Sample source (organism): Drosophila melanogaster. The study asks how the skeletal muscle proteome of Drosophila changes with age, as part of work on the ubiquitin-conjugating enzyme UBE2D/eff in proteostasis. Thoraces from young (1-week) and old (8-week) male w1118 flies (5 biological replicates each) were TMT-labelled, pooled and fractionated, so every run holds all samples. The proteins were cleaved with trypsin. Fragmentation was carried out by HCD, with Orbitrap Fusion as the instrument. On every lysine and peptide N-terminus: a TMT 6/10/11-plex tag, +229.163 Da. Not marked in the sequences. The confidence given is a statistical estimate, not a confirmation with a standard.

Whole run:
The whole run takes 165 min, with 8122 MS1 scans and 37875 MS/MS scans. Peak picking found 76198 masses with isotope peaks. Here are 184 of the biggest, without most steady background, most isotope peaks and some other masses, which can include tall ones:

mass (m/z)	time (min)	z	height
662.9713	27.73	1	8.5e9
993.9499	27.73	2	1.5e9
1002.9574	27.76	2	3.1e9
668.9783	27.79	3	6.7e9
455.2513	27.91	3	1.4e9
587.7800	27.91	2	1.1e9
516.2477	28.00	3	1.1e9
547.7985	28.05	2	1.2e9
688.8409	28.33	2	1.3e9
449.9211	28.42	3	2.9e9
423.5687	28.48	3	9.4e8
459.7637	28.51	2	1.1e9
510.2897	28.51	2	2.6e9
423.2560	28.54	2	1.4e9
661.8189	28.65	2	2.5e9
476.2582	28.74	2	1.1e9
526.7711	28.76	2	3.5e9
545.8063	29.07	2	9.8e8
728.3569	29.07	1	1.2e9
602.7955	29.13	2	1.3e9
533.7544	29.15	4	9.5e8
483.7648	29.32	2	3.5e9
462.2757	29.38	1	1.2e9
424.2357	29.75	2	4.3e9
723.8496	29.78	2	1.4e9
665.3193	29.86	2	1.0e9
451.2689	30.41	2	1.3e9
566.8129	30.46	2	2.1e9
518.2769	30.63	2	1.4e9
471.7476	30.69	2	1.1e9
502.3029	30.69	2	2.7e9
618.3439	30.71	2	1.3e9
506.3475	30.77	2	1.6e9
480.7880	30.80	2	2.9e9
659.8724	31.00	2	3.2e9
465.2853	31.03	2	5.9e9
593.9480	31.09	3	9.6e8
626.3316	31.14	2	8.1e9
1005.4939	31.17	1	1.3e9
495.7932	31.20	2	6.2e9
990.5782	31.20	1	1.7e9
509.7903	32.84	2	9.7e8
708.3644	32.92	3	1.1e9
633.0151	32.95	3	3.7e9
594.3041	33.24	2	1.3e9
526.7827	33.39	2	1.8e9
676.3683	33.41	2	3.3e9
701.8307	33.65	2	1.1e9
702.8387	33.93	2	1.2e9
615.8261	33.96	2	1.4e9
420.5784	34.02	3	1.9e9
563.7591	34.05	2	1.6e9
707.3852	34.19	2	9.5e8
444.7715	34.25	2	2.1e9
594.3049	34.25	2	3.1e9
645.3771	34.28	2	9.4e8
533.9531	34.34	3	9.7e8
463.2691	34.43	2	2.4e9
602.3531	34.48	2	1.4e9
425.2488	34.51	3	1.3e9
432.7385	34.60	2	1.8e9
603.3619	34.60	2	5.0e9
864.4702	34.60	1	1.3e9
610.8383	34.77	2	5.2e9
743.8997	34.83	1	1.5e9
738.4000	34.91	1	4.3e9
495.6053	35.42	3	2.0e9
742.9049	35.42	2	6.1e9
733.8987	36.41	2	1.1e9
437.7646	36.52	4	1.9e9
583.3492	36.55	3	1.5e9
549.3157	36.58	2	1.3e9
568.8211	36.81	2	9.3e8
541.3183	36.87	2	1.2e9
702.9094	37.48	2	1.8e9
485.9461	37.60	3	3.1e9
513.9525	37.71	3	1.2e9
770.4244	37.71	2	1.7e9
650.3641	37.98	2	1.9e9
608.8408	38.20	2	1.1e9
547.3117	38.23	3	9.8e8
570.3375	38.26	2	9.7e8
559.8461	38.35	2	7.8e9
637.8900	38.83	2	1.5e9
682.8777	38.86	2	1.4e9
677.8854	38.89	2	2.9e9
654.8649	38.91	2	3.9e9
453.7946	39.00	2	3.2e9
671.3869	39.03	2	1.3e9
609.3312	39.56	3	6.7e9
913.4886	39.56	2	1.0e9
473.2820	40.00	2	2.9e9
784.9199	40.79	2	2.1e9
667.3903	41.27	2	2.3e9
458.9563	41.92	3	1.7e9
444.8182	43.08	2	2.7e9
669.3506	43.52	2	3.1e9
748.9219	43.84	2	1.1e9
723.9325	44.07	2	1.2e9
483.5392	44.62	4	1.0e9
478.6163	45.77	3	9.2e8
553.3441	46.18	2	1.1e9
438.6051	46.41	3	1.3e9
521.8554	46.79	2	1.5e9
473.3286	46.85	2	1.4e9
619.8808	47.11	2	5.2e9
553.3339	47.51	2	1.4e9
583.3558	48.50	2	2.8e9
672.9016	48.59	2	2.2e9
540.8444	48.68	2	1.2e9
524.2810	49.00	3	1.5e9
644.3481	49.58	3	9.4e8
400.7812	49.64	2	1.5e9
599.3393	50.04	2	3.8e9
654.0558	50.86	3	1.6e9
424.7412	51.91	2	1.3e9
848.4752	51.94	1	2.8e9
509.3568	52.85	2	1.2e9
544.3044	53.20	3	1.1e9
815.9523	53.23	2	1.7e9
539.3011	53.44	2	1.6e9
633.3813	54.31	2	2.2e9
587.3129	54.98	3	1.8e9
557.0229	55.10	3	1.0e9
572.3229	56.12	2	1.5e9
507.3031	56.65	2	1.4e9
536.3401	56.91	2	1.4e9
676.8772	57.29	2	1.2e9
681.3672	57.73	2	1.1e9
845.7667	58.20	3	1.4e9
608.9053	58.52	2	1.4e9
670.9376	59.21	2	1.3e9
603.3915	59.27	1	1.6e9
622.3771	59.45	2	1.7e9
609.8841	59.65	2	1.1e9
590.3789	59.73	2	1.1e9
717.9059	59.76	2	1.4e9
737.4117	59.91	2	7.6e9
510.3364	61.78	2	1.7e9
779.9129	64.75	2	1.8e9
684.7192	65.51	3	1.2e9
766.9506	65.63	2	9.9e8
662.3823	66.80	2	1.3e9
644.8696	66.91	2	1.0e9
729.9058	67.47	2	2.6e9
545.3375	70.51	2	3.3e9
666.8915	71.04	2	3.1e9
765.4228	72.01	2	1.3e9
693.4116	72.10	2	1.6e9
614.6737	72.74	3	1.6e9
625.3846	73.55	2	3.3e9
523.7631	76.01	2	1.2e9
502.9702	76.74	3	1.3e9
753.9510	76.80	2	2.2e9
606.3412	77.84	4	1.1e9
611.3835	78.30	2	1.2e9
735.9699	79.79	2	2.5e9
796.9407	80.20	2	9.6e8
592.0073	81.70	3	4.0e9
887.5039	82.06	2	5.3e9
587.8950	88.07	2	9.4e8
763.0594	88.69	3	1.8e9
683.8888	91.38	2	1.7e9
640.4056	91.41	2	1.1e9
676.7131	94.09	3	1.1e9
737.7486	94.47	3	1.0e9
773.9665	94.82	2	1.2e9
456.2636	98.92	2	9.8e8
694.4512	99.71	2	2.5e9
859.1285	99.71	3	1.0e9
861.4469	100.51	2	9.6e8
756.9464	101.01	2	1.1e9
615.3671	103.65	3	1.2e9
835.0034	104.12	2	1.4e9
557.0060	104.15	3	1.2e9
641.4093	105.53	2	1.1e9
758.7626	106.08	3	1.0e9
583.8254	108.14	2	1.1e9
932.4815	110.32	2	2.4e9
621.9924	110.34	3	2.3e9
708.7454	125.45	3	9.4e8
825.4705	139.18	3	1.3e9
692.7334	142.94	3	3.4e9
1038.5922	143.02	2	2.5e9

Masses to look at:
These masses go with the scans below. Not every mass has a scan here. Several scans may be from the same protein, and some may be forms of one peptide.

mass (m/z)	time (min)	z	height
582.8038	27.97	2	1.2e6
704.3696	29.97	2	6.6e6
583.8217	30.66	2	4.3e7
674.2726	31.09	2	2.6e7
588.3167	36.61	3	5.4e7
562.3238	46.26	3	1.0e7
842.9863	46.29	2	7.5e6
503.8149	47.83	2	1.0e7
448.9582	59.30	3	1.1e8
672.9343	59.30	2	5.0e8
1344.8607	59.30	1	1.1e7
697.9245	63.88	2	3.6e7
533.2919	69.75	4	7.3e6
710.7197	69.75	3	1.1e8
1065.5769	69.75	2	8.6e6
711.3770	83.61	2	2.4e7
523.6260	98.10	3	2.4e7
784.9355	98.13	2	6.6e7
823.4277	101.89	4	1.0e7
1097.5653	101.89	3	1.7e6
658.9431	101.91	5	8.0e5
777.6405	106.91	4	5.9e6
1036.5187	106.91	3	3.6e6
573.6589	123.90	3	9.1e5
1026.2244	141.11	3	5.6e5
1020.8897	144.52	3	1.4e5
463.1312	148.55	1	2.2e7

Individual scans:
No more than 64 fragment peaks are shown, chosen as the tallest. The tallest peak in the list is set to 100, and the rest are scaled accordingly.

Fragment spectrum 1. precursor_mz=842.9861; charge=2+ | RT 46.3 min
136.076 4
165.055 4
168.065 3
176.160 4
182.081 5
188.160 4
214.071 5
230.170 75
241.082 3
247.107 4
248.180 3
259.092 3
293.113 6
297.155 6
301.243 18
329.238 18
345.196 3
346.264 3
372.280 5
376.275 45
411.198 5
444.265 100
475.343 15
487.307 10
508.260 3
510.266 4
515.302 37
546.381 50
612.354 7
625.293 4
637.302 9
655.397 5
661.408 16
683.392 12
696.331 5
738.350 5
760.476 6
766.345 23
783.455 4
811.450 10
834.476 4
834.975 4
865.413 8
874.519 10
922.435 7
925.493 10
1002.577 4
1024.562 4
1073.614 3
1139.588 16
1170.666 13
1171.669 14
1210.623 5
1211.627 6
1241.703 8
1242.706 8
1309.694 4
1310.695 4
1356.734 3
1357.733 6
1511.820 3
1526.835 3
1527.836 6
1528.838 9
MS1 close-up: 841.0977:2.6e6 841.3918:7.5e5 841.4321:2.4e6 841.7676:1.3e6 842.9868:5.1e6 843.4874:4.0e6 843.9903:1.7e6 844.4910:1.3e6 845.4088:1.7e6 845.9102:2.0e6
Peak annotations: y1 +K at 376.275; y2 +V at 475.343; y3 +A at 546.381; y4 +D at 661.408; y5 +V at 760.476; y6 +N at 874.519; y7 +Q at 1002.577; y8 +A at 1073.614; y9 +P at 1170.666; y10 +A at 1241.703; y11 +D at 1356.734; b1 +V at 329.238; b2 +D at 444.265; b3 +A at 515.302; b4 +P at 612.354; b5 +A at 683.392; b6 +Q at 811.450; b7 +N at 925.493; b8 +V at 1024.562; b9 +D at 1139.588; b10 +A at 1210.623; b11 +V at 1309.694; a1 at 301.243; a3 at 487.307; a5 at 655.397; a6 at 783.455; precursor-NH3^2 at 834.476; internal PAQ at 297.155; internal PAQN at 411.198; internal PAQNV at 510.266; internal PAQNVD at 625.293; whole tag at 230.170; precursor-NH3^2 iso1 at 834.975; y9 iso1 at 1171.669; b10 iso1 at 1211.627; y10 iso1 at 1242.706; b11 iso1 at 1310.695
Suggested sequence: VDAPAQNVDAVK - very strong
Source protein: RE59932p (Dmel\CG12121, Q9W366)

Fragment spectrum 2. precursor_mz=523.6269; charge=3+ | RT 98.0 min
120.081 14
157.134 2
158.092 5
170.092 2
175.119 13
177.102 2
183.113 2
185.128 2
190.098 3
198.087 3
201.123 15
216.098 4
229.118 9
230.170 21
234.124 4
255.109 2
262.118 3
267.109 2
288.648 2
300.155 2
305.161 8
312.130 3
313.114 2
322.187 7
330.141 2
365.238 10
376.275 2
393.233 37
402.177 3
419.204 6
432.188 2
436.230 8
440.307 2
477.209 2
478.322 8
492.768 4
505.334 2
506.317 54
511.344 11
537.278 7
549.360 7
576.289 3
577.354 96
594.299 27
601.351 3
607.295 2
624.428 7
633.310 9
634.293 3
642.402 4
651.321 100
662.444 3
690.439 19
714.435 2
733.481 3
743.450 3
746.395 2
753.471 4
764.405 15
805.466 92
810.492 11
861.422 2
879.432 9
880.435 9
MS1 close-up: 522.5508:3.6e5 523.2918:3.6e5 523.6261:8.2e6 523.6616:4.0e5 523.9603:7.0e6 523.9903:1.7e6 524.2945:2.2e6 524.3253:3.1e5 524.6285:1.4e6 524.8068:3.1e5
Peak annotations: y1 +R at 175.119; y2 +F at 322.187; y3 +N at 436.230; y4 +T at 537.278; y5 +G at 594.299; y6 +G at 651.321; y7 +L at 764.405; y8 +D at 879.432; b1 +Y at 393.233; b2 +L at 506.317; b3 +A at 577.354; b4 +L at 690.439; b5 +D at 805.466; y1-NH3 at 158.092; y2-NH3 at 305.161; y3-NH3 at 419.204; y5-H2O at 576.289; y5-H2O^2 at 288.648; y6-H2O at 633.310; y6-NH3 at 634.293; y7-H2O at 746.395; y8-H2O at 861.422; a1 at 365.238; a2 at 478.322; a3 at 549.360; a4 at 662.444; internal LA-CO at 157.134; internal LA at 185.128; internal TN-H2O at 198.087; internal LD-CO at 201.123; internal TN at 216.098; internal LD at 229.118; internal NF-CO at 234.124; internal NF at 262.118; internal ALD at 300.155; internal GGTN at 330.141; imm(F) at 120.081; whole tag at 230.170; y8 iso1 at 880.435
Suggested sequence: YLALDLGGTNFR - very strong
Source protein: Phosphotransferase (Hex-C, Q9GTU5)

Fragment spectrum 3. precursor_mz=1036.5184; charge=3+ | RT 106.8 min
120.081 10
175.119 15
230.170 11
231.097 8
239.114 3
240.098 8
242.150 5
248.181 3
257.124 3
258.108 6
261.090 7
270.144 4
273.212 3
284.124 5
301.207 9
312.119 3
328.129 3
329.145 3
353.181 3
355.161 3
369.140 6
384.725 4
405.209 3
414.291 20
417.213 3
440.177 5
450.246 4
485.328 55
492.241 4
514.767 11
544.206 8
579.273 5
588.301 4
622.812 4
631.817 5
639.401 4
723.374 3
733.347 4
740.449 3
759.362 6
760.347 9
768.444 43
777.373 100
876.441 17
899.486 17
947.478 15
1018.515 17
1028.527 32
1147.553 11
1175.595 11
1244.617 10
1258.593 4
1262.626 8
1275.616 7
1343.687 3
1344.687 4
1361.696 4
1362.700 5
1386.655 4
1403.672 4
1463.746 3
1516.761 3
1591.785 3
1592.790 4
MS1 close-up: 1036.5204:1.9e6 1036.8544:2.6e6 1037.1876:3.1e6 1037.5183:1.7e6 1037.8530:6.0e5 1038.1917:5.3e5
Peak annotations: y1 +R at 175.119; y3 +TE at 405.209; y4 +S at 492.241; y5 +S at 579.273; y7 +PT at 777.373; y8 +V at 876.441; y9 +A at 947.478; y10 +A at 1018.515; y11 +E at 1147.553; y12 +Q at 1275.616; y13 +Q at 1403.672; y14 +L at 1516.761; b1 +A at 301.207; b2 +I at 414.291; b3 +A at 485.328; b5 +PG at 639.401; b6 +E at 768.444; b7 +M at 899.486; b8 +E at 1028.527; b9 +F at 1175.595; b10 +S at 1262.626; b11 +V at 1361.696; b13 +TE at 1591.785; y7-H2O at 759.362; y7-NH3 at 760.347; y12-NH3 at 1258.593; y13-NH3 at 1386.655; b10-H2O at 1244.617; b11-H2O at 1343.687; a1 at 273.212; a6 at 740.449; internal TE at 231.097; internal QE-H2O at 240.098; internal LQ at 242.150; internal QQ at 257.124; internal QE at 258.108; internal EM at 261.090; internal PGE at 284.124; internal QEA at 329.145; internal APGE at 355.161; internal PGEME at 544.206; imm(F) at 120.081; whole tag at 230.170; b11-H2O iso1 at 1344.687; b11 iso1 at 1362.700; b13 iso1 at 1592.790
Suggested sequence: AIAPGEMEFSVTELQQEAAVPTSSTER - very strong
Source protein: NADPH:adrenodoxin oxidoreductase, mitochondrial (dare, Q9V3T9)

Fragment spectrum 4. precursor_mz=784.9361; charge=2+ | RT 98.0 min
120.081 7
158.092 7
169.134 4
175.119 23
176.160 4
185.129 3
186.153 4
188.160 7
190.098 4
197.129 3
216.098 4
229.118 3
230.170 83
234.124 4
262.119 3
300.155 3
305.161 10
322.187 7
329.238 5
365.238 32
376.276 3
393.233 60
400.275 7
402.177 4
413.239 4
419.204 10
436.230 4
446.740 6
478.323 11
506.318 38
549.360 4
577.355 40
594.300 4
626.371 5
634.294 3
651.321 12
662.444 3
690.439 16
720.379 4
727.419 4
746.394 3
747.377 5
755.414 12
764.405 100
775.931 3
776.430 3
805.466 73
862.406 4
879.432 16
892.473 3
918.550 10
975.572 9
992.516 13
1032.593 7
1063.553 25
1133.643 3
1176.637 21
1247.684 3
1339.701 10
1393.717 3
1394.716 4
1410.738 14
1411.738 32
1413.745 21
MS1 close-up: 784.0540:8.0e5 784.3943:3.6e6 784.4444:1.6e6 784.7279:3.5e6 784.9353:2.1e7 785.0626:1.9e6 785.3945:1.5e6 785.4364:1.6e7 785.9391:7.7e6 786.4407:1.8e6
The same neutral mass as scan 2, in a different charge state and at about the same time. The peaks in common include scan 2's b5, y1, y2, y3, y5, y6, y7 and y8.
Peak annotations: y1 +R at 175.119; y2 +F at 322.187; y3 +N at 436.230; y5 +GT at 594.300; y6 +G at 651.321; y7 +L at 764.405; y8 +D at 879.432; y9 +L at 992.516; y10 +A at 1063.553; y11 +L at 1176.637; b1 +Y at 393.233; b2 +L at 506.318; b3 +A at 577.355; b4 +L at 690.439; b5 +D at 805.466; b6 +L at 918.550; b7 +G at 975.572; b8 +G at 1032.593; b9 +T at 1133.643; b10 +N at 1247.684; y1-NH3 at 158.092; y2-NH3 at 305.161; y3-NH3 at 419.204; y6-NH3 at 634.294; y7-H2O at 746.394; y7-NH3 at 747.377; y8-NH3 at 862.406; a1 at 365.238; a2 at 478.323; a3 at 549.360; a4 at 662.444; precursor-H2O^2 at 775.931; internal LA at 185.129; internal TN at 216.098; internal LD at 229.118; internal NF-CO at 234.124; internal NF at 262.119; internal ALD at 300.155; internal LALD at 413.239; imm(F) at 120.081; whole tag at 230.170; precursor-H2O^2 iso1 at 776.430
Suggested sequence: YLALDLGGTNFR - very strong
Source protein: Phosphotransferase (Hex-C, Q9GTU5)

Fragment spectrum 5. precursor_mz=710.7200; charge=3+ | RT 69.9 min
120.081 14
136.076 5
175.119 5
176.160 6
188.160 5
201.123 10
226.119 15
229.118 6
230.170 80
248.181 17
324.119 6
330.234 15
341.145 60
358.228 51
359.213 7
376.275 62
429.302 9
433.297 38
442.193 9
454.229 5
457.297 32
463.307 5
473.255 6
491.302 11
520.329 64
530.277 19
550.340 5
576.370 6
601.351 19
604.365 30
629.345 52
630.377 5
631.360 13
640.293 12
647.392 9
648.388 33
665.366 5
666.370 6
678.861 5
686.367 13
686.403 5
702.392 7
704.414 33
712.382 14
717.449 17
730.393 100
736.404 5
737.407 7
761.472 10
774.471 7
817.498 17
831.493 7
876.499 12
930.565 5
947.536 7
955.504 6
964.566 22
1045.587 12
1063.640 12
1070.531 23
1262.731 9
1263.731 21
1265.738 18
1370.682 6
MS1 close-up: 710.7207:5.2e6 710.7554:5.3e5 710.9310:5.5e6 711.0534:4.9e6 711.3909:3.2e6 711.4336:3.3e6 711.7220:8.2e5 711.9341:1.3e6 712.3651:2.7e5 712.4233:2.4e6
Peak annotations: y1 +K at 376.275; y2 +G at 433.297; y3 +S at 520.329; y4 +Q at 648.388; y5 +L at 761.472; y6 +D at 876.499; y7 +A at 947.536; b1 +E at 359.213; b2 +N at 473.255; b3 +G at 530.277; b4 +V at 629.345; b5 +T at 730.393; b7 +PQ at 955.504; b8 +D at 1070.531; y4-H2O at 630.377; y4-NH3 at 631.360; b5-H2O at 712.382; a4 at 601.351; internal VT at 201.123; internal PQ at 226.119; internal DL at 229.118; internal PQD at 341.145; internal TPQD at 442.193; internal PQDL at 454.229; internal PQDLAD at 640.293; whole tag at 230.170
Suggested sequence: ENGVTPQDLADLQSGK - very strong
Source protein: IP01903p (Obp56g, Q4V3H1)

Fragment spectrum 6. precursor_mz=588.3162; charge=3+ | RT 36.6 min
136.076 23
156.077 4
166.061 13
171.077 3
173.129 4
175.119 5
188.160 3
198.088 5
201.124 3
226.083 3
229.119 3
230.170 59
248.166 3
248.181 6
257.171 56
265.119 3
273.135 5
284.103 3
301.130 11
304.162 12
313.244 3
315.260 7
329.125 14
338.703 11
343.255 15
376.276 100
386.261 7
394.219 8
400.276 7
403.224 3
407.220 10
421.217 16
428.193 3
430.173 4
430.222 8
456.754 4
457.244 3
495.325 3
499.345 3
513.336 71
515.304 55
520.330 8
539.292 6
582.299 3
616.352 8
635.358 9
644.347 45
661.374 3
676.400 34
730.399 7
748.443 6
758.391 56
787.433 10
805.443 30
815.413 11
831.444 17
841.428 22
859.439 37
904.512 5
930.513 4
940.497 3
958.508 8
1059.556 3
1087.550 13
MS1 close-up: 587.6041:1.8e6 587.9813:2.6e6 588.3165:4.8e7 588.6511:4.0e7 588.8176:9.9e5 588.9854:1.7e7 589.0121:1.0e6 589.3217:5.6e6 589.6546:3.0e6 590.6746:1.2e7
Peak annotations: y1 +K at 376.276; y2 +H at 513.336; y2^2 at 257.171; y3 +Y at 676.400; y3^2 at 338.703; y4 +E at 805.443; y4^2 at 403.224; y5 +V at 904.512; b1 +I at 343.255; b2 +G at 400.276; b3 +D at 515.304; b4 +E at 644.347; b5 +N at 758.391; b6 +T at 859.439; b7 +V at 958.508; b8 +E at 1087.550; y2-H2O at 495.325; y4-H2O at 787.433; y4-H2O^2 at 394.219; b6-H2O at 841.428; b7-H2O at 940.497; a1 at 315.260; a4 at 616.352; a5 at 730.399; a6 at 831.444; a7 at 930.513; a8 at 1059.556; internal TV-CO at 173.129; internal TV at 201.124; internal VE at 229.119; internal YH-CO at 273.135; internal YH at 301.130; internal EYH at 430.173; imm(Y) at 136.076; whole tag at 230.170
Suggested sequence: IGDENTVEYHK - very strong
Source protein: Uncharacterized protein, isoform C (Dmel\CG9784, M9PHS8)

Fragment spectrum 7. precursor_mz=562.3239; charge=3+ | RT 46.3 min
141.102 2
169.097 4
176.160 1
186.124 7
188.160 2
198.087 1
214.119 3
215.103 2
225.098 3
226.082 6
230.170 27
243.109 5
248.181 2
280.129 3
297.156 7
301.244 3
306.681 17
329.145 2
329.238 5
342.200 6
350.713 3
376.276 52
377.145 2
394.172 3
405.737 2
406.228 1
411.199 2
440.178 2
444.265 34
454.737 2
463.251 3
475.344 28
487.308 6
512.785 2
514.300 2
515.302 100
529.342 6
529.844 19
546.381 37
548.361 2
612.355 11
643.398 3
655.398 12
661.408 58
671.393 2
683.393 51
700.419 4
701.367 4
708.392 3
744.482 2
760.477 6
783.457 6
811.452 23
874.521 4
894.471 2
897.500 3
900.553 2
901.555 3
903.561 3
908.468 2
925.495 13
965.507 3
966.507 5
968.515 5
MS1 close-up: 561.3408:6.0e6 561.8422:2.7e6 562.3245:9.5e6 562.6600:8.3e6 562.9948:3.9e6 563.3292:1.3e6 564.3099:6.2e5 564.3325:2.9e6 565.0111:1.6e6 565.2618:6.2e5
The same neutral mass as scan 1, at another charge and at about the same time. Shared peaks include scan 1's b6, b7, y1, y2, y3, y4, y5 and y6.
Peak annotations: y1 +K at 376.276; y2 +V at 475.344; y3 +A at 546.381; y4 +D at 661.408; y5 +V at 760.477; y6 +N at 874.521; b1 +V at 329.238; b2 +D at 444.265; b3 +A at 515.302; b4 +P at 612.355; b5 +A at 683.393; b6 +Q at 811.452; b7 +N at 925.495; y4-H2O at 643.398; b7-NH3 at 908.468; a1 at 301.244; a3 at 487.308; a5 at 655.398; a6 at 783.457; a7 at 897.500; internal AP-CO at 141.102; internal AP at 169.097; internal NV-CO at 186.124; internal NV at 214.119; internal VD at 215.103; internal QN at 243.109; internal PAQ at 297.156; internal NVD at 329.145; internal PAQN at 411.199; whole tag at 230.170
Suggested sequence: VDAPAQNVDAVK - very strong
Source protein: RE59932p (Dmel\CG12121, Q9W366)

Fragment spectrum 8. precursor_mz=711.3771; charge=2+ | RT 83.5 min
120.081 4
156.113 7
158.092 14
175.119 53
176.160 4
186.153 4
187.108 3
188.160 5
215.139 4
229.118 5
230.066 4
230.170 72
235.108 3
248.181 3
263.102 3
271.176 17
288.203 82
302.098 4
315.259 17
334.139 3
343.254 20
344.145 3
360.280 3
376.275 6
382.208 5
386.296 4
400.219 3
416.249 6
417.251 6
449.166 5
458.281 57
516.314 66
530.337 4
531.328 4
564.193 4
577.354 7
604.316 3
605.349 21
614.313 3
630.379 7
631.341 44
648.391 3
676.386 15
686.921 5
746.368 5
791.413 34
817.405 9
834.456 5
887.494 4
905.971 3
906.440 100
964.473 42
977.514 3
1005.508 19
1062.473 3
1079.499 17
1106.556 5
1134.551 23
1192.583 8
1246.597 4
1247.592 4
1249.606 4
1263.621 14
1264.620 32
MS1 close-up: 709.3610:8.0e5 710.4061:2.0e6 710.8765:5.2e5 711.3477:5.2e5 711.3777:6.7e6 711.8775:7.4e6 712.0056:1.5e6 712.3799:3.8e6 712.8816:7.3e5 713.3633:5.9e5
Peak annotations: y1 +R at 175.119; y2 +L at 288.203; y4 +VE at 516.314; y5 +D at 631.341; y6 +D at 746.368; y7 +A at 817.405; y8 +F at 964.473; y9 +D at 1079.499; b1 +L at 343.254; b2 +D at 458.281; b3 +F at 605.349; b4 +A at 676.386; b5 +D at 791.413; b6 +D at 906.440; b7 +V at 1005.508; b8 +E at 1134.551; y1-NH3 at 158.092; y2-NH3 at 271.176; y3-NH3 at 400.219; y5-NH3 at 614.313; y9-NH3 at 1062.473; a1 at 315.259; a3 at 577.354; a4 at 648.391; a7 at 977.514; a8 at 1106.556; internal VE at 229.118; internal DF-CO at 235.108; internal DF at 263.102; internal ADD at 302.098; internal DFA at 334.139; internal DVE at 344.145; internal DFAD at 449.166; imm(F) at 120.081; whole tag at 230.170
Suggested sequence: LDFADDVELR - very strong
Source protein: Uncharacterized protein, isoform C (Dmel\CG9784, M9PHS8)

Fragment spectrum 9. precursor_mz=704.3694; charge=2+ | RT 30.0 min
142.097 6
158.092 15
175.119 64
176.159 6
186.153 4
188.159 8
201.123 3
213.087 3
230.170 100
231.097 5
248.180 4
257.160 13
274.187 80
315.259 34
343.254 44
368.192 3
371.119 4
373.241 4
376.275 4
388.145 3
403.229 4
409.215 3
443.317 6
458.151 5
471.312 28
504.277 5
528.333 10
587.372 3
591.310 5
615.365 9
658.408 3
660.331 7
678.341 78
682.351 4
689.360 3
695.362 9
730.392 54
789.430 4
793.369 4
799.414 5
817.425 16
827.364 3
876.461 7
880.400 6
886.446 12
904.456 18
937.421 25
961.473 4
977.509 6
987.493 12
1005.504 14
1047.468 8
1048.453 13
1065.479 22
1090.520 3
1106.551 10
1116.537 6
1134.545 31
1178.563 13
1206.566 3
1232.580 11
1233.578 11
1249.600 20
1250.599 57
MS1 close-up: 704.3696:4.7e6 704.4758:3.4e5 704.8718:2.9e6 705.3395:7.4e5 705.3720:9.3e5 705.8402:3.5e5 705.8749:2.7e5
Peak annotations: y1 +R at 175.119; y2 +V at 274.187; y3 +E at 403.229; y4 +T at 504.277; y5 +S at 591.310; y6 +S at 678.341; y7 +D at 793.369; y8 +S at 880.400; y9 +G at 937.421; y10 +Q at 1065.479; b1 +L at 343.254; b2 +Q at 471.312; b3 +G at 528.333; b4 +S at 615.365; b5 +D at 730.392; b6 +S at 817.425; b7 +S at 904.456; b8 +T at 1005.504; b9 +E at 1134.545; y1-NH3 at 158.092; y2-NH3 at 257.160; y6-H2O at 660.331; y10-H2O at 1047.468; y10-NH3 at 1048.453; b6-H2O at 799.414; b7-H2O at 886.446; b8-H2O at 987.493; b9-H2O at 1116.537; a1 at 315.259; a2 at 443.317; a4 at 587.372; a6 at 789.430; a7 at 876.461; a8 at 977.509; a9 at 1106.551; precursor-H2O^2 at 695.362; internal TE-H2O at 213.087; internal TE at 231.097; internal QGSD at 388.145; whole tag at 230.170
Suggested sequence: LQGSDSSTEVR - very strong
Source protein: Uncharacterized protein, isoform C (Dmel\CG9784, M9PHS8)

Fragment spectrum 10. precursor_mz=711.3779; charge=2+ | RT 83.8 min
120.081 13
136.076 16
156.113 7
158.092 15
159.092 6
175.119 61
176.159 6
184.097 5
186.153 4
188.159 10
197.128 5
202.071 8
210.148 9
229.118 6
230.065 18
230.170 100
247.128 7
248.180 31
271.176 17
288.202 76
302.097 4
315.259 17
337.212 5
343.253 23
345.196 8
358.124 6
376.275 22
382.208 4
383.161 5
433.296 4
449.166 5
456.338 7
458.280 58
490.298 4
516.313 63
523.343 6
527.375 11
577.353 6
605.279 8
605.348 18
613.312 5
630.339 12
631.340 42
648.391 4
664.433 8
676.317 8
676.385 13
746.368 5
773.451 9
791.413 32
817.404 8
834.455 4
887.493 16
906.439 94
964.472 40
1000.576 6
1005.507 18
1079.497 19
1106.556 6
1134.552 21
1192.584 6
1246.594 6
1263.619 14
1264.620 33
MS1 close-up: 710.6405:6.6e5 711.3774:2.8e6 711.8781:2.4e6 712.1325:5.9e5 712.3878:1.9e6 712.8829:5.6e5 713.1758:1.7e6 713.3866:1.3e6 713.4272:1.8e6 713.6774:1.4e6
The same precursor as scan 8 and at about the same time. Recurring here: that scan's y1, y2, y4, y5, y6, y7, y8 and y9.
Peak annotations: y1 +R at 175.119; y2 +L at 288.202; y4 +VE at 516.313; y5 +D at 631.340; y6 +D at 746.368; y7 +A at 817.404; y8 +F at 964.472; y9 +D at 1079.497; b1 +L at 343.253; b2 +D at 458.280; b3 +F at 605.348; b4 +A at 676.385; b5 +D at 791.413; b6 +D at 906.439; b7 +V at 1005.507; b8 +E at 1134.552; y1-NH3 at 158.092; y2-NH3 at 271.176; a1 at 315.259; a3 at 577.353; a4 at 648.391; a8 at 1106.556; internal VE at 229.118; internal ADD at 302.097; internal DFAD at 449.166; imm(F) at 120.081; whole tag at 230.170
Suggested sequence: LDFADDVELR - very strong
Source protein: Uncharacterized protein, isoform C (Dmel\CG9784, M9PHS8)

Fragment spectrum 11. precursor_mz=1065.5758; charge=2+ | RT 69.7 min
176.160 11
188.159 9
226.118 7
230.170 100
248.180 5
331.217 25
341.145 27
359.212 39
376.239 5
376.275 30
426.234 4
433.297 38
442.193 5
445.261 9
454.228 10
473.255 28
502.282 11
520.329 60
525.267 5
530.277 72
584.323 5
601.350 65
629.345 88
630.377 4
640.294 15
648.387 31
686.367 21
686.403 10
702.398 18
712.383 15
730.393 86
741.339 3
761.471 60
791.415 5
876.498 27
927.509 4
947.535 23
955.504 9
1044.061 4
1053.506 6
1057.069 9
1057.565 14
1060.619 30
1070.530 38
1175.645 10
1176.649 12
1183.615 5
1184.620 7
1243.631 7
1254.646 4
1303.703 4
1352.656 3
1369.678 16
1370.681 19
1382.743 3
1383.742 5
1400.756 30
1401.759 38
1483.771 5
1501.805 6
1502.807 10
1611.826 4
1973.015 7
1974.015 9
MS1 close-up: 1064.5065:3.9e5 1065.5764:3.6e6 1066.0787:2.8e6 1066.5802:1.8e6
The same neutral mass as scan 5, in a different charge state and at about the same time. Recurring here: scan 5's b8, y1, y2, y3, y4, y5, y6 and y7.
Peak annotations: y1 +K at 376.275; y2 +G at 433.297; y3 +S at 520.329; y4 +Q at 648.387; y5 +L at 761.471; y6 +D at 876.498; y7 +A at 947.535; y8 +L at 1060.619; y9 +D at 1175.645; y10 +Q at 1303.703; y11 +P at 1400.756; y12 +T at 1501.805; b1 +E at 359.212; b2 +N at 473.255; b3 +G at 530.277; b4 +V at 629.345; b5 +T at 730.393; b7 +PQ at 955.504; b8 +D at 1070.530; b9 +L at 1183.615; b10 +A at 1254.646; b11 +D at 1369.678; y4-H2O at 630.377; y11-H2O at 1382.743; y11-NH3 at 1383.742; b5-H2O at 712.383; b8-NH3 at 1053.506; b11-NH3 at 1352.656; a1 at 331.217; a2 at 445.261; a3 at 502.282; a4 at 601.350; a5 at 702.398; a7 at 927.509; precursor-NH3^2 at 1057.069; internal PQ at 226.118; internal PQD at 341.145; internal VTPQ at 426.234; internal TPQD at 442.193; internal PQDL at 454.228; internal PQDLA at 525.267; internal PQDLAD at 640.294; whole tag at 230.170; precursor-NH3^2 iso1 at 1057.565; y9 iso1 at 1176.649; b9 iso1 at 1184.620; b11 iso1 at 1370.681; y11 iso1 at 1401.759; y12 iso1 at 1502.807
Suggested sequence: ENGVTPQDLADLQSGK - very strong
Source protein: IP01903p (Obp56g, Q4V3H1)

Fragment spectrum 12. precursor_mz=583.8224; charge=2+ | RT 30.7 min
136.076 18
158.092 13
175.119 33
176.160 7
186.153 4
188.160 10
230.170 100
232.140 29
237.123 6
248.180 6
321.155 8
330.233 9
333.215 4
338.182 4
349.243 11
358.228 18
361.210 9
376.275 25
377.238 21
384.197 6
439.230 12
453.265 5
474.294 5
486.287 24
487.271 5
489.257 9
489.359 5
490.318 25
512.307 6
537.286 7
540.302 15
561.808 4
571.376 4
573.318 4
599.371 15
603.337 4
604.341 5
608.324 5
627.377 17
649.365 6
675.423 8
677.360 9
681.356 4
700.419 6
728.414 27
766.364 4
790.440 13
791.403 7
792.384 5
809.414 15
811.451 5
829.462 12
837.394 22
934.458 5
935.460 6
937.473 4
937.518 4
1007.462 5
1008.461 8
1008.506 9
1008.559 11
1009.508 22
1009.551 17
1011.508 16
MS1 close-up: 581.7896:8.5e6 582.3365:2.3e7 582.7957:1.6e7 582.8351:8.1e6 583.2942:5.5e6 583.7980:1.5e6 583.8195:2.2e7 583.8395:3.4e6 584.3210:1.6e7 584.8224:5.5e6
Peak annotations: y1 +R at 175.119; y2 +Y at 338.182; y3 +T at 439.230; y5 +LE at 681.356; y6 +Q at 809.414; b1 +Q at 358.228; b2 +Q at 486.287; b3 +L at 599.371; b4 +E at 728.414; b5 +T at 829.462; y1-NH3 at 158.092; y2-NH3 at 321.155; y6-H2O at 791.403; y6-NH3 at 792.384; b5-H2O at 811.451; a1 at 330.233; a3 at 571.376; a4 at 700.419; imm(Y) at 136.076; whole tag at 230.170
Suggested sequence: QQLETYR - very strong
Source protein: Uncharacterized protein, isoform C (Dmel\CG9784, M9PHS8)

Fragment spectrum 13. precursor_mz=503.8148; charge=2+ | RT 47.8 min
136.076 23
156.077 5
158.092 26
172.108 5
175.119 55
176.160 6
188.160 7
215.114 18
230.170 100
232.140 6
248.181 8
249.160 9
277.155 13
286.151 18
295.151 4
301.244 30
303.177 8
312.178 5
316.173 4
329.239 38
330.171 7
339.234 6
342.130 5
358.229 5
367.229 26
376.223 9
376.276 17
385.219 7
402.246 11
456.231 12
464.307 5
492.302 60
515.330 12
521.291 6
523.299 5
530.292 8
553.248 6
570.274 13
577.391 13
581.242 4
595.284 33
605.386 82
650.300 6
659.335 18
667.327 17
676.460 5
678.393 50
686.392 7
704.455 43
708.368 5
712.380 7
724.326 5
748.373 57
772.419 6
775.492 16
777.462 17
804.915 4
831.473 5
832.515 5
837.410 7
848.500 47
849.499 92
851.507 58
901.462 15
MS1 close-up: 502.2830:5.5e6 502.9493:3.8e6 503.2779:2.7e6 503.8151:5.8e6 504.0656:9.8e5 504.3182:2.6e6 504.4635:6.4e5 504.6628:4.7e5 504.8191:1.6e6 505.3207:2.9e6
Peak annotations: y1 +R at 175.119; y2 +G at 232.140; y3 +A at 303.177; y4 +V at 402.246; y5 +I at 515.330; y6 +Y at 678.393; b1 +V at 329.239; b2 +Y at 492.302; b3 +I at 605.386; b4 +V at 704.455; b5 +A at 775.492; b6 +G at 832.515; y1-NH3 at 158.092; y2-NH3 at 215.114; y3-NH3 at 286.151; y4-NH3 at 385.219; a1 at 301.244; a2 at 464.307; a3 at 577.391; a4 at 676.460; internal YI-CO at 249.160; internal YI at 277.155; internal YIV at 376.223; imm(Y) at 136.076; whole tag at 230.170
Suggested sequence: VYIVAGR - very strong
Source protein: Tissue inhibitor of metalloproteinase (Timp, Q9VH14)

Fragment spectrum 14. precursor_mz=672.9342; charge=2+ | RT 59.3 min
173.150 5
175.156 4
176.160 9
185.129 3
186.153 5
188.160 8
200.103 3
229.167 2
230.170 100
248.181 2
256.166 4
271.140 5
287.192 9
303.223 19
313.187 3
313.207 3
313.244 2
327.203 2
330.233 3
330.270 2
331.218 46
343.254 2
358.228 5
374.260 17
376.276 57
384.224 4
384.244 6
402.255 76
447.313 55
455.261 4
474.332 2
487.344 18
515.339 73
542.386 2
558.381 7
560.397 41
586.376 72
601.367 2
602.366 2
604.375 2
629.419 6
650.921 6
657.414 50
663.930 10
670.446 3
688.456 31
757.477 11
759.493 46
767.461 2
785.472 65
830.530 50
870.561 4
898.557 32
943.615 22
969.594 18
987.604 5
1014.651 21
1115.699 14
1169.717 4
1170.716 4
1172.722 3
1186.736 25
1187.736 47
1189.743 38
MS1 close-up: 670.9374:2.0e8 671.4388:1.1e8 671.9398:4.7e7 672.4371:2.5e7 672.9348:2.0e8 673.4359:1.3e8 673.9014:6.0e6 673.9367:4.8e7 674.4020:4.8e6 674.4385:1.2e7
Peak annotations: y1 +K at 376.276; y2 +A at 447.313; y3 +L at 560.397; y4 +Q at 688.456; y5 +A at 759.493; y6 +A at 830.530; y7 +L at 943.615; y8 +A at 1014.651; b1 +T at 331.218; b2 +A at 402.255; b3 +L at 515.339; b4 +A at 586.376; b5 +A at 657.414; b6 +Q at 785.472; b7 +L at 898.557; b8 +A at 969.594; y3-H2O at 542.386; y4-H2O at 670.446; b2-H2O at 384.244; b6-H2O at 767.461; a1 at 303.223; a2 at 374.260; a3 at 487.344; a4 at 558.381; a5 at 629.419; a6 at 757.477; a7 at 870.561; precursor-H2O^2 at 663.930; internal AL at 185.129; internal AQ at 200.103; internal ALA at 256.166; internal AAQ at 271.140; internal AQL at 313.187; internal ALAA at 327.203; internal LAAQ at 384.224; whole tag at 230.170
Suggested sequence: TALAAQLAK - very strong
Source protein: Vesicle-fusing ATPase 1 (comt, P46461)

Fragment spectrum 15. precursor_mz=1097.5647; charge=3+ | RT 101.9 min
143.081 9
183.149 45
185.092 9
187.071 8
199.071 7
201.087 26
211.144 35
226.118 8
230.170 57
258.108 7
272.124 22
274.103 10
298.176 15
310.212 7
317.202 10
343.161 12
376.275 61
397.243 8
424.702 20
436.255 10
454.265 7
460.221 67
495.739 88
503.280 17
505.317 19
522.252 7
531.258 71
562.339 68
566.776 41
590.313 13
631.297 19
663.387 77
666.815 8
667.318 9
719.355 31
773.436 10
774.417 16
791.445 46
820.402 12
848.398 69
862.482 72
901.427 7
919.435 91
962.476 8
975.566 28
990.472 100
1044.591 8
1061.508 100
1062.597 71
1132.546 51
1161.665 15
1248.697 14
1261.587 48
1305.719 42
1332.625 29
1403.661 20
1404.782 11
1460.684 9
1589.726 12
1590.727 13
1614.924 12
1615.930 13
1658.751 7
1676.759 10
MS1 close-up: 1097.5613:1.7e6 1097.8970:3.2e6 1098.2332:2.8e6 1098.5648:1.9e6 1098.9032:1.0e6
Peak annotations: y1 +K at 376.275; y2 +E at 505.317; y3 +G at 562.339; y4 +T at 663.387; y5 +Q at 791.445; y6 +A at 862.482; y7 +L at 975.566; y8 +S at 1062.597; y9 +V at 1161.665; y10 +S at 1248.697; y11 +G at 1305.719; y12 +V at 1404.782; y14 +PI at 1614.924; b1 +S at 317.202; b2 +W at 503.280; b3 +S at 590.313; b4 +E at 719.355; b5 +E at 848.398; b6 +A at 919.435; b7 +A at 990.472; b8 +A at 1061.508; b9 +A at 1132.546; b10 +E at 1261.587; b11 +A at 1332.625; b12 +A at 1403.661; b13 +G at 1460.684; b14 +E at 1589.726; b15 +S at 1676.759; y5-H2O at 773.436; y5-NH3 at 774.417; y8-H2O at 1044.591; b6-H2O at 901.427; b15-H2O at 1658.751; a5 at 820.402; a7 at 962.476; internal AA at 143.081; internal PI-CO at 183.149; internal SP at 185.092; internal GE at 187.071; internal EA at 201.087; internal PI at 211.144; internal AGE at 258.108; internal EAA at 272.124; internal GES at 274.103; internal SPI at 298.176; internal PIV at 310.212; internal EAAA at 343.161; internal SPIV at 397.243; internal PIVGS at 454.265; whole tag at 230.170; b14 iso1 at 1590.727; y14 iso1 at 1615.930
Suggested sequence: SWSEEAAAAEAAGESPIVGSVSLAQTGEK - very strong
Source protein: La-related protein 1 (larp, Q9VAW5)

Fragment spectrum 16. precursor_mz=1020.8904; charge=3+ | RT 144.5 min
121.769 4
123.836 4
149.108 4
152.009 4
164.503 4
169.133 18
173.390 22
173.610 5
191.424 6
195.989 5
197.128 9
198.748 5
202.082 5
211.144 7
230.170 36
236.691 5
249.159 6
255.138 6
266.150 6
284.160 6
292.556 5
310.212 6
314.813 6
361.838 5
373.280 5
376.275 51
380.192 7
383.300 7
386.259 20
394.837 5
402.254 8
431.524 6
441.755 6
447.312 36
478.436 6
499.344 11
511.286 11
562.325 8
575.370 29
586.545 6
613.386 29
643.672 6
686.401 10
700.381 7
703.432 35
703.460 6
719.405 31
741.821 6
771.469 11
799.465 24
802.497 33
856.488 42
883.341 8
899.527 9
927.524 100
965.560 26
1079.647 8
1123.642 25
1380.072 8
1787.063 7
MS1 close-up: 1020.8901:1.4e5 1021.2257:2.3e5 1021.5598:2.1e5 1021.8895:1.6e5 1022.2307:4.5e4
Peak annotations: y1 +K at 376.275; y2 +A at 447.312; y3 +Q at 575.370; y4 +Q at 703.432; y5 +V at 802.497; y6 +Y at 965.560; b2 +GV at 386.259; b3 +I at 499.344; b4 +N at 613.386; b5 +W at 799.465; b6 +G at 856.488; b7 +A at 927.524; b9 +PV at 1123.642; y4-NH3 at 686.401; a5 at 771.469; a7 at 899.527; internal PV-CO at 169.133; internal PV at 197.128; internal SN at 202.082; internal PVS-H2O at 266.150; internal PVS at 284.160; internal PVSNL at 511.286; whole tag at 230.170
Suggested sequence: GVINWGAPVSNLLEDGMLYVQQAK - very strong
Source protein: Vesicle-fusing ATPase 1 (comt, P46461)

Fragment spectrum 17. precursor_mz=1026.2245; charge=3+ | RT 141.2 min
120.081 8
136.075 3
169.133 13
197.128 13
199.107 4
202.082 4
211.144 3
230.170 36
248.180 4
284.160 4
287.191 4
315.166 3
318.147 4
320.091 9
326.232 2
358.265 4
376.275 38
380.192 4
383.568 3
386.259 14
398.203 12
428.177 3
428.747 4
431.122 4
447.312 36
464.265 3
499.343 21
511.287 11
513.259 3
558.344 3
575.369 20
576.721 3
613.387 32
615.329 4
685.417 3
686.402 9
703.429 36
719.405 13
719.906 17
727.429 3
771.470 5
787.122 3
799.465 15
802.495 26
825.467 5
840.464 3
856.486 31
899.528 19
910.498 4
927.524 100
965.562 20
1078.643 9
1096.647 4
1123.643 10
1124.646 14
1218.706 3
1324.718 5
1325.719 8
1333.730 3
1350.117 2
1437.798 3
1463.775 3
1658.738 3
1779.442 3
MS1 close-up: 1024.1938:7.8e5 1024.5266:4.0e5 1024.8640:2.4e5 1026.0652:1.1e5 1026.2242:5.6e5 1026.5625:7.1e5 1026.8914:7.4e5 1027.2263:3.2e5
Relative to scan 16, the neutral mass is about 16.00 Da heavier. The peaks in common include scan 16's b7, b9, y1, y2, y3, y4, y5 and y6.
Peak annotations: y1 +K at 376.275; y2 +A at 447.312; y3 +Q at 575.369; y4 +Q at 703.429; y5 +V at 802.495; y6 +Y at 965.562; y7 +L at 1078.643; b1 +G at 287.191; b2 +V at 386.259; b3 +I at 499.343; b4 +N at 613.387; b5 +W at 799.465; b6 +G at 856.486; b7 +A at 927.524; b9 +PV at 1123.643; b11 +SN at 1324.718; b12 +L at 1437.798; y3-NH3 at 558.344; y4-H2O at 685.417; y4-NH3 at 686.402; y9-CH4SO at 1218.706; y10-CH4SO at 1333.730; b7-NH3 at 910.498; a2 at 358.265; a5 at 771.470; a7 at 899.528; internal PV-CO at 169.133; internal PV at 197.128; internal SN at 202.082; internal PVS at 284.160; internal SNL at 315.166; internal GM(+15.99)L at 318.147; internal DGM(+15.99) at 320.091; internal PVSN at 398.203; internal PVSNL at 511.287; imm(Y) at 136.075; whole tag at 230.170
Suggested sequence: GVINWGAPVSNLLEDGM(+15.99)LYVQQAK - very strong
Source protein: Vesicle-fusing ATPase 1 (comt, P46461)

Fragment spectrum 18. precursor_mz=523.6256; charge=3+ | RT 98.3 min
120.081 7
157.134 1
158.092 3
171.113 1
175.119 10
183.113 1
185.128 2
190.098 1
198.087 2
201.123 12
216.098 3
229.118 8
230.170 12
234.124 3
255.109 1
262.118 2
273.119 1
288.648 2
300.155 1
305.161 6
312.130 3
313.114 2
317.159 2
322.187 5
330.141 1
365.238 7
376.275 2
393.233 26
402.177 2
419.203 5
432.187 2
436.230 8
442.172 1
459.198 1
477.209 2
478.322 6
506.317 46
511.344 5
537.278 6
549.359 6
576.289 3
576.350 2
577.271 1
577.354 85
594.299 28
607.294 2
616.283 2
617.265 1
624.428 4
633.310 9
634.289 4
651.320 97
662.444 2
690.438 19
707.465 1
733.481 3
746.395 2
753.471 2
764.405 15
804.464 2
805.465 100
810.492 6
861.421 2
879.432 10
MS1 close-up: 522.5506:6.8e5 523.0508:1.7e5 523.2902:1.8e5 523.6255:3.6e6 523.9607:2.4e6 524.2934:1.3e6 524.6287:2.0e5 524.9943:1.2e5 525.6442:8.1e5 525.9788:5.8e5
The same neutral mass as scan 4, at another charge and at about the same time. Recurring here: scan 4's b5, y1, y2, y3, y5, y6, y7 and y8.
Peak annotations: y1 +R at 175.119; y2 +F at 322.187; y3 +N at 436.230; y4 +T at 537.278; y5 +G at 594.299; y6 +G at 651.320; y7 +L at 764.405; y8 +D at 879.432; b1 +Y at 393.233; b2 +L at 506.317; b3 +A at 577.354; b4 +L at 690.438; b5 +D at 805.465; y1-NH3 at 158.092; y2-NH3 at 305.161; y3-NH3 at 419.203; y5-H2O at 576.289; y5-NH3 at 577.271; y5-H2O^2 at 288.648; y6-H2O at 633.310; y6-NH3 at 634.289; y6-H2O^2 at 317.159; y7-H2O at 746.395; y8-H2O at 861.421; a1 at 365.238; a2 at 478.322; a3 at 549.359; a4 at 662.444; internal LA-CO at 157.134; internal LG at 171.113; internal LA at 185.128; internal TN-H2O at 198.087; internal LD-CO at 201.123; internal TN at 216.098; internal LD at 229.118; internal NF-CO at 234.124; internal GTN-H2O at 255.109; internal NF at 262.118; internal GTN at 273.119; internal ALD at 300.155; internal GGTN at 330.141; imm(F) at 120.081; whole tag at 230.170
Suggested sequence: YLALDLGGTNFR - very strong
Source protein: Phosphotransferase (Hex-C, Q9GTU5)

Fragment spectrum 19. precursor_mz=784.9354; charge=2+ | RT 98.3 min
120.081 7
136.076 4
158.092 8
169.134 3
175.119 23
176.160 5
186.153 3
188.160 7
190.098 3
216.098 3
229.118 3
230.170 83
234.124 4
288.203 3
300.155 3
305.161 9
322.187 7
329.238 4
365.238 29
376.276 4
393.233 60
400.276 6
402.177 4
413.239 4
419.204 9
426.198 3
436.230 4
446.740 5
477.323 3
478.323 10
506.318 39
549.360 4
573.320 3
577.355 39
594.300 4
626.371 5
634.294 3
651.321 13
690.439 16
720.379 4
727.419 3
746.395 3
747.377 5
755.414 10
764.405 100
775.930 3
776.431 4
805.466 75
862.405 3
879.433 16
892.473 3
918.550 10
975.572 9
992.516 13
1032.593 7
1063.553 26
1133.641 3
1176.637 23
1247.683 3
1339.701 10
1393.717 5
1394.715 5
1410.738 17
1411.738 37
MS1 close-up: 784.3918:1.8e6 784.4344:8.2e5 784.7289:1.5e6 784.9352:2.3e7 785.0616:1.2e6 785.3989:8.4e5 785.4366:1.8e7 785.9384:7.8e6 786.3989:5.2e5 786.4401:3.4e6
Same neutral mass as scan 18, in a different charge state and at about the same time. Shared peaks include scan 18's b5, y1, y2, y3, y5, y6, y7 and y8.
Peak annotations: y1 +R at 175.119; y2 +F at 322.187; y3 +N at 436.230; y5 +GT at 594.300; y6 +G at 651.321; y7 +L at 764.405; y8 +D at 879.433; y9 +L at 992.516; y10 +A at 1063.553; y11 +L at 1176.637; b1 +Y at 393.233; b2 +L at 506.318; b3 +A at 577.355; b4 +L at 690.439; b5 +D at 805.466; b6 +L at 918.550; b7 +G at 975.572; b8 +G at 1032.593; b9 +T at 1133.641; b10 +N at 1247.683; y1-NH3 at 158.092; y2-NH3 at 305.161; y3-NH3 at 419.204; y6-NH3 at 634.294; y7-H2O at 746.395; y7-NH3 at 747.377; y8-NH3 at 862.405; a1 at 365.238; a2 at 478.323; a3 at 549.360; precursor-H2O^2 at 775.930; internal TN at 216.098; internal LD at 229.118; internal ALD at 300.155; internal LALD at 413.239; imm(F) at 120.081; imm(Y) at 136.076; whole tag at 230.170; precursor-H2O^2 iso1 at 776.431
Suggested sequence: YLALDLGGTNFR - very strong
Source protein: Phosphotransferase (Hex-C, Q9GTU5)

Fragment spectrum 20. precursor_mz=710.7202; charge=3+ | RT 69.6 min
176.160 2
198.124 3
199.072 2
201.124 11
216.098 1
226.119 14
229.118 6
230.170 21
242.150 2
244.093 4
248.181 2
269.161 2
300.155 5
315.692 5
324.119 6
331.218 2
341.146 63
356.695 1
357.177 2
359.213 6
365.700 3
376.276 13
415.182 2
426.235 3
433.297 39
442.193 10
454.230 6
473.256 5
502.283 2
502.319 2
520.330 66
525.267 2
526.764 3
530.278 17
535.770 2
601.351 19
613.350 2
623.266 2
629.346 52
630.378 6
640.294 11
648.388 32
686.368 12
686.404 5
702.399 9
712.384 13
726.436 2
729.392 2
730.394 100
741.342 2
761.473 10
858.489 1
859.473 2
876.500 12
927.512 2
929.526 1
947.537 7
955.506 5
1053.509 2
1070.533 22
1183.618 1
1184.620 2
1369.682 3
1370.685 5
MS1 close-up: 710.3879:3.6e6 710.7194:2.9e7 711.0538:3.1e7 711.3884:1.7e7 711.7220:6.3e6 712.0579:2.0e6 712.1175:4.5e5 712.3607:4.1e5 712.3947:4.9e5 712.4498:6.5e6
The same precursor as scan 5 and at about the same time. Recurring here: that scan's b8, y1, y2, y3, y4, y5, y6 and y7.
Peak annotations: y1 +K at 376.276; y2 +G at 433.297; y3 +S at 520.330; y4 +Q at 648.388; y5 +L at 761.473; y6 +D at 876.500; y7 +A at 947.537; b1 +E at 359.213; b2 +N at 473.256; b3 +G at 530.278; b4 +V at 629.346; b5 +T at 730.394; b7 +PQ at 955.506; b8 +D at 1070.533; b9 +L at 1183.618; b11 +AD at 1369.682; y3-H2O at 502.319; y4-H2O at 630.378; y4-H2O^2 at 315.692; y6-H2O at 858.489; y6-NH3 at 859.473; y7-H2O at 929.526; b5-H2O at 712.384; b8-NH3 at 1053.509; a1 at 331.218; a3 at 502.283; a4 at 601.351; a5 at 702.399; a7 at 927.512; internal PQ-CO at 198.124; internal VT at 201.124; internal QS at 216.098; internal PQ at 226.119; internal DL at 229.118; internal LQ at 242.150; internal QD at 244.093; internal DLA at 300.155; internal PQD at 341.146; internal QDL at 357.177; internal DLAD at 415.182; internal VTPQ at 426.235; internal TPQD at 442.193; internal PQDL at 454.230; internal PQDLA at 525.267; internal PQDLAD at 640.294; whole tag at 230.170; b9 iso1 at 1184.620; b11 iso1 at 1370.685
Suggested sequence: ENGVTPQDLADLQSGK - very strong
Source protein: IP01903p (Obp56g, Q4V3H1)

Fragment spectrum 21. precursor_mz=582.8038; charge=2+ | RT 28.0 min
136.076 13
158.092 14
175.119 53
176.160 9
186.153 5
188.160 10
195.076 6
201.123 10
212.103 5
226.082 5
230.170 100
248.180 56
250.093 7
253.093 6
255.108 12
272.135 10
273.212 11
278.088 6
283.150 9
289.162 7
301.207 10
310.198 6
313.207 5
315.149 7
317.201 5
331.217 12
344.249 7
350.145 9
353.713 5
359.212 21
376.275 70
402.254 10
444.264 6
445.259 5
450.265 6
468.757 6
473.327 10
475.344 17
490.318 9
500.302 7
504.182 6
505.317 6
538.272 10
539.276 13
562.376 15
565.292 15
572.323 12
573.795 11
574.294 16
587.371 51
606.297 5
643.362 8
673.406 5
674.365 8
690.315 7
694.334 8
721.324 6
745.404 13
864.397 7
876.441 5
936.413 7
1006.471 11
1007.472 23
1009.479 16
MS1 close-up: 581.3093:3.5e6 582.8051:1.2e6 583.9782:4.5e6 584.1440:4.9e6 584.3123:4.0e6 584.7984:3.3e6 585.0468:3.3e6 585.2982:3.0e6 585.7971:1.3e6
Peak annotations: y1 +R at 175.119; y2 +N at 289.162; y8 at 864.397; b1 +A at 301.207; b3 +AQ at 500.302; b5 +SS at 674.365; b6 +A at 745.404; b7 +M at 876.441; y1-NH3 at 158.092; y2-NH3 at 272.135; a1 at 273.212; a2 at 344.249; precursor-H2O^2 at 573.795; precursor-NH3^2 at 574.294; whole tag at 230.170
Suggested sequence: AAQSSAMNR - very strong
Source protein: Vesicle-fusing ATPase 1 (comt, P46461)

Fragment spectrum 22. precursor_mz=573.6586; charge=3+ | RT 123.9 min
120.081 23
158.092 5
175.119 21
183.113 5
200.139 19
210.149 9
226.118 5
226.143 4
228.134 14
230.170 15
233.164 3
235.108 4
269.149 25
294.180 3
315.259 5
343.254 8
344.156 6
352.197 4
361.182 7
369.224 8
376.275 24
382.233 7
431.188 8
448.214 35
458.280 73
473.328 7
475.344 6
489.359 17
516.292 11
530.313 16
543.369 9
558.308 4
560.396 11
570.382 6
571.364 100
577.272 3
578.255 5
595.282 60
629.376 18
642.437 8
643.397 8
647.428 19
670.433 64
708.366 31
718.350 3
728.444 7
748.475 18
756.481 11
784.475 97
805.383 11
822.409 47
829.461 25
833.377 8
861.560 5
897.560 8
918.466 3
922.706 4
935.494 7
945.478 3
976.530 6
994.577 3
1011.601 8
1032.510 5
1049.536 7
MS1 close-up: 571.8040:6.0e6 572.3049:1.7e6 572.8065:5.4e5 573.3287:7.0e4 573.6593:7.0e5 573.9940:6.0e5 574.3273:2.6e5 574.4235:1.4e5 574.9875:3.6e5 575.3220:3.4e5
Peak annotations: y1 +R at 175.119; y3 +GE at 361.182; y4 +S at 448.214; y5 +F at 595.282; y6 +L at 708.366; y7 +N at 822.409; y8 +I at 935.494; y9 +N at 1049.536; b1 +I at 343.254; b2 +D at 458.280; b3 +L at 571.364; b4 +V at 670.433; b5 +N at 784.475; b6 +I at 897.560; b7 +N at 1011.601; y1-NH3 at 158.092; y3-NH3 at 344.156; y4-NH3 at 431.188; y5-H2O at 577.272; y5-NH3 at 578.255; y7-NH3 at 805.383; y8-NH3 at 918.466; y9-NH3 at 1032.510; b7-NH3 at 994.577; a1 at 315.259; a3 at 543.369; a4 at 642.437; a5 at 756.481; internal NI-CO at 200.139; internal NI at 228.134; internal FS at 235.108; imm(F) at 120.081; whole tag at 230.170
Suggested sequence: IDLVNINLFSGER - very strong
Source protein: Intermembrane lipid transfer protein Vps13D (Vps13D, Q9VU08)

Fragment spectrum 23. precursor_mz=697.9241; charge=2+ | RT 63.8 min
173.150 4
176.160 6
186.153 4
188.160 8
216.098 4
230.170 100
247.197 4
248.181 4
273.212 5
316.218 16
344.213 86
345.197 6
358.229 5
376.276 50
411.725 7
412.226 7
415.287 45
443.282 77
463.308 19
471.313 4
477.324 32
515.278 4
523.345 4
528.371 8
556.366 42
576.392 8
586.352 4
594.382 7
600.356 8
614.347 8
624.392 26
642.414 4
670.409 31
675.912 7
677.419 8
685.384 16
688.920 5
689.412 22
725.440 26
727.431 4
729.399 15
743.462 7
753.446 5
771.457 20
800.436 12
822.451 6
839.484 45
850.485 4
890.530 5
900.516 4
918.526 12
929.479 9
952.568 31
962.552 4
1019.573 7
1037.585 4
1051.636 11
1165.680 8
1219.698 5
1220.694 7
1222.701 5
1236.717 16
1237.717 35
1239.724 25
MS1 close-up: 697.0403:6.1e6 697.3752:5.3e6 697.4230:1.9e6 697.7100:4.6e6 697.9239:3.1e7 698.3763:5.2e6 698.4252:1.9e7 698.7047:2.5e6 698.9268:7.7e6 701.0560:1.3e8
Peak annotations: y1 +K at 376.276; y2 +T at 477.324; y3 +F at 624.392; y4 +T at 725.440; y5 +N at 839.484; y6 +I at 952.568; y7 +V at 1051.636; b1 +N at 344.213; b2 +V at 443.282; b3 +I at 556.366; b4 +N at 670.409; b5 +T at 771.457; b6 +F at 918.526; b7 +T at 1019.573; y5-NH3 at 822.451; b5-H2O at 753.446; b6-H2O at 900.516; a1 at 316.218; a2 at 415.287; a3 at 528.371; a4 at 642.414; a5 at 743.462; a6 at 890.530; precursor-H2O^2 at 688.920; precursor-NH3^2 at 689.412; internal NT at 216.098; whole tag at 230.170
Suggested sequence: NVINTFTK - very strong
Source protein: NADPH:adrenodoxin oxidoreductase, mitochondrial (dare, Q9V3T9)
Likely interfering peptide: NNGVAHFLEHM(+15.99)AFK (3+, m/z 697.04): b3 at 515.278; y2 at 523.345; y3 at 594.382; b4 at 614.347; b5 at 685.384

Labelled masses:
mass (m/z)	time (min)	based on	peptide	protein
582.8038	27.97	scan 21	AAQSSAMNR	comt
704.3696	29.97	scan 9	LQGSDSSTEVR	Uncharacterized protein, isoform C (M9PHS8)
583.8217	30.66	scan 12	QQLETYR	Uncharacterized protein, isoform C (M9PHS8)
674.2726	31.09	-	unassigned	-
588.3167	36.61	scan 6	IGDENTVEYHK	Uncharacterized protein, isoform C (M9PHS8)
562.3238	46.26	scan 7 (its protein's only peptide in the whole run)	VDAPAQNVDAVK	RE59932p (Q9W366) (rests on one peptide)
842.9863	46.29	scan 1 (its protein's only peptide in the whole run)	VDAPAQNVDAVK	RE59932p (Q9W366) (rests on one peptide)
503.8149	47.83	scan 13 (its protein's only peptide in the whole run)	VYIVAGR	Timp (rests on one peptide)
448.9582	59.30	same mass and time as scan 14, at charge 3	TALAAQLAK	comt
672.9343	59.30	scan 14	TALAAQLAK	comt
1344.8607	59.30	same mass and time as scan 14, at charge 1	TALAAQLAK	comt
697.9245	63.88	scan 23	NVINTFTK	dare
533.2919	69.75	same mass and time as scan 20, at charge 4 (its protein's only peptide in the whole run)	ENGVTPQDLADLQSGK	Obp56g (rests on one peptide)
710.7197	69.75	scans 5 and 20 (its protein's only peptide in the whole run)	ENGVTPQDLADLQSGK	Obp56g (rests on one peptide)
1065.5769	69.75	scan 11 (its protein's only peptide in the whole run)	ENGVTPQDLADLQSGK	Obp56g (rests on one peptide)
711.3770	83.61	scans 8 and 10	LDFADDVELR	Uncharacterized protein, isoform C (M9PHS8)
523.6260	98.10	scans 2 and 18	YLALDLGGTNFR	Hex-C
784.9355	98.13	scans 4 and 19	YLALDLGGTNFR	Hex-C
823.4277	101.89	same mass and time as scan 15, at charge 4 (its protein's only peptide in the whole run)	SWSEEAAAAEAAGESPIVGSVSLAQTGEK	larp (rests on one peptide)
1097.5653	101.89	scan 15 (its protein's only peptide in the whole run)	SWSEEAAAAEAAGESPIVGSVSLAQTGEK	larp (rests on one peptide)
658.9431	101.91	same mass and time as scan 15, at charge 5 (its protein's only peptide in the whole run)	SWSEEAAAAEAAGESPIVGSVSLAQTGEK	larp (rests on one peptide)
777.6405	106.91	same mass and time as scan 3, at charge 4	AIAPGEMEFSVTELQQEAAVPTSSTER	dare
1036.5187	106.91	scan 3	AIAPGEMEFSVTELQQEAAVPTSSTER	dare
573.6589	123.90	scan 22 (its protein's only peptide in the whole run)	IDLVNINLFSGER	Vps13D (rests on one peptide)
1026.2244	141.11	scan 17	GVINWGAPVSNLLEDGM(+15.99)LYVQQAK	comt
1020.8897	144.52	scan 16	GVINWGAPVSNLLEDGMLYVQQAK	comt
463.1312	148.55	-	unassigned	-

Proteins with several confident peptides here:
- Scans 3 and 23: 2 peptides of NADPH:adrenodoxin oxidoreductase, mitochondrial (dare, Q9V3T9). These scans cover residues 83-90 and 298-324 of its 466 residues.
- Scans 6, 8, 9, 10 and 12: 4 peptides of Uncharacterized protein, isoform C (Dmel\CG9784, M9PHS8). These scans cover residues 26-32, 225-235, 362-372 and 454-463 of its 519 residues.
- Scans 14, 16, 17 and 21: 3 peptides of Vesicle-fusing ATPase 1 (comt, P46461). These scans cover residues 447-455, 506-529 and 550-558 of its 745 residues.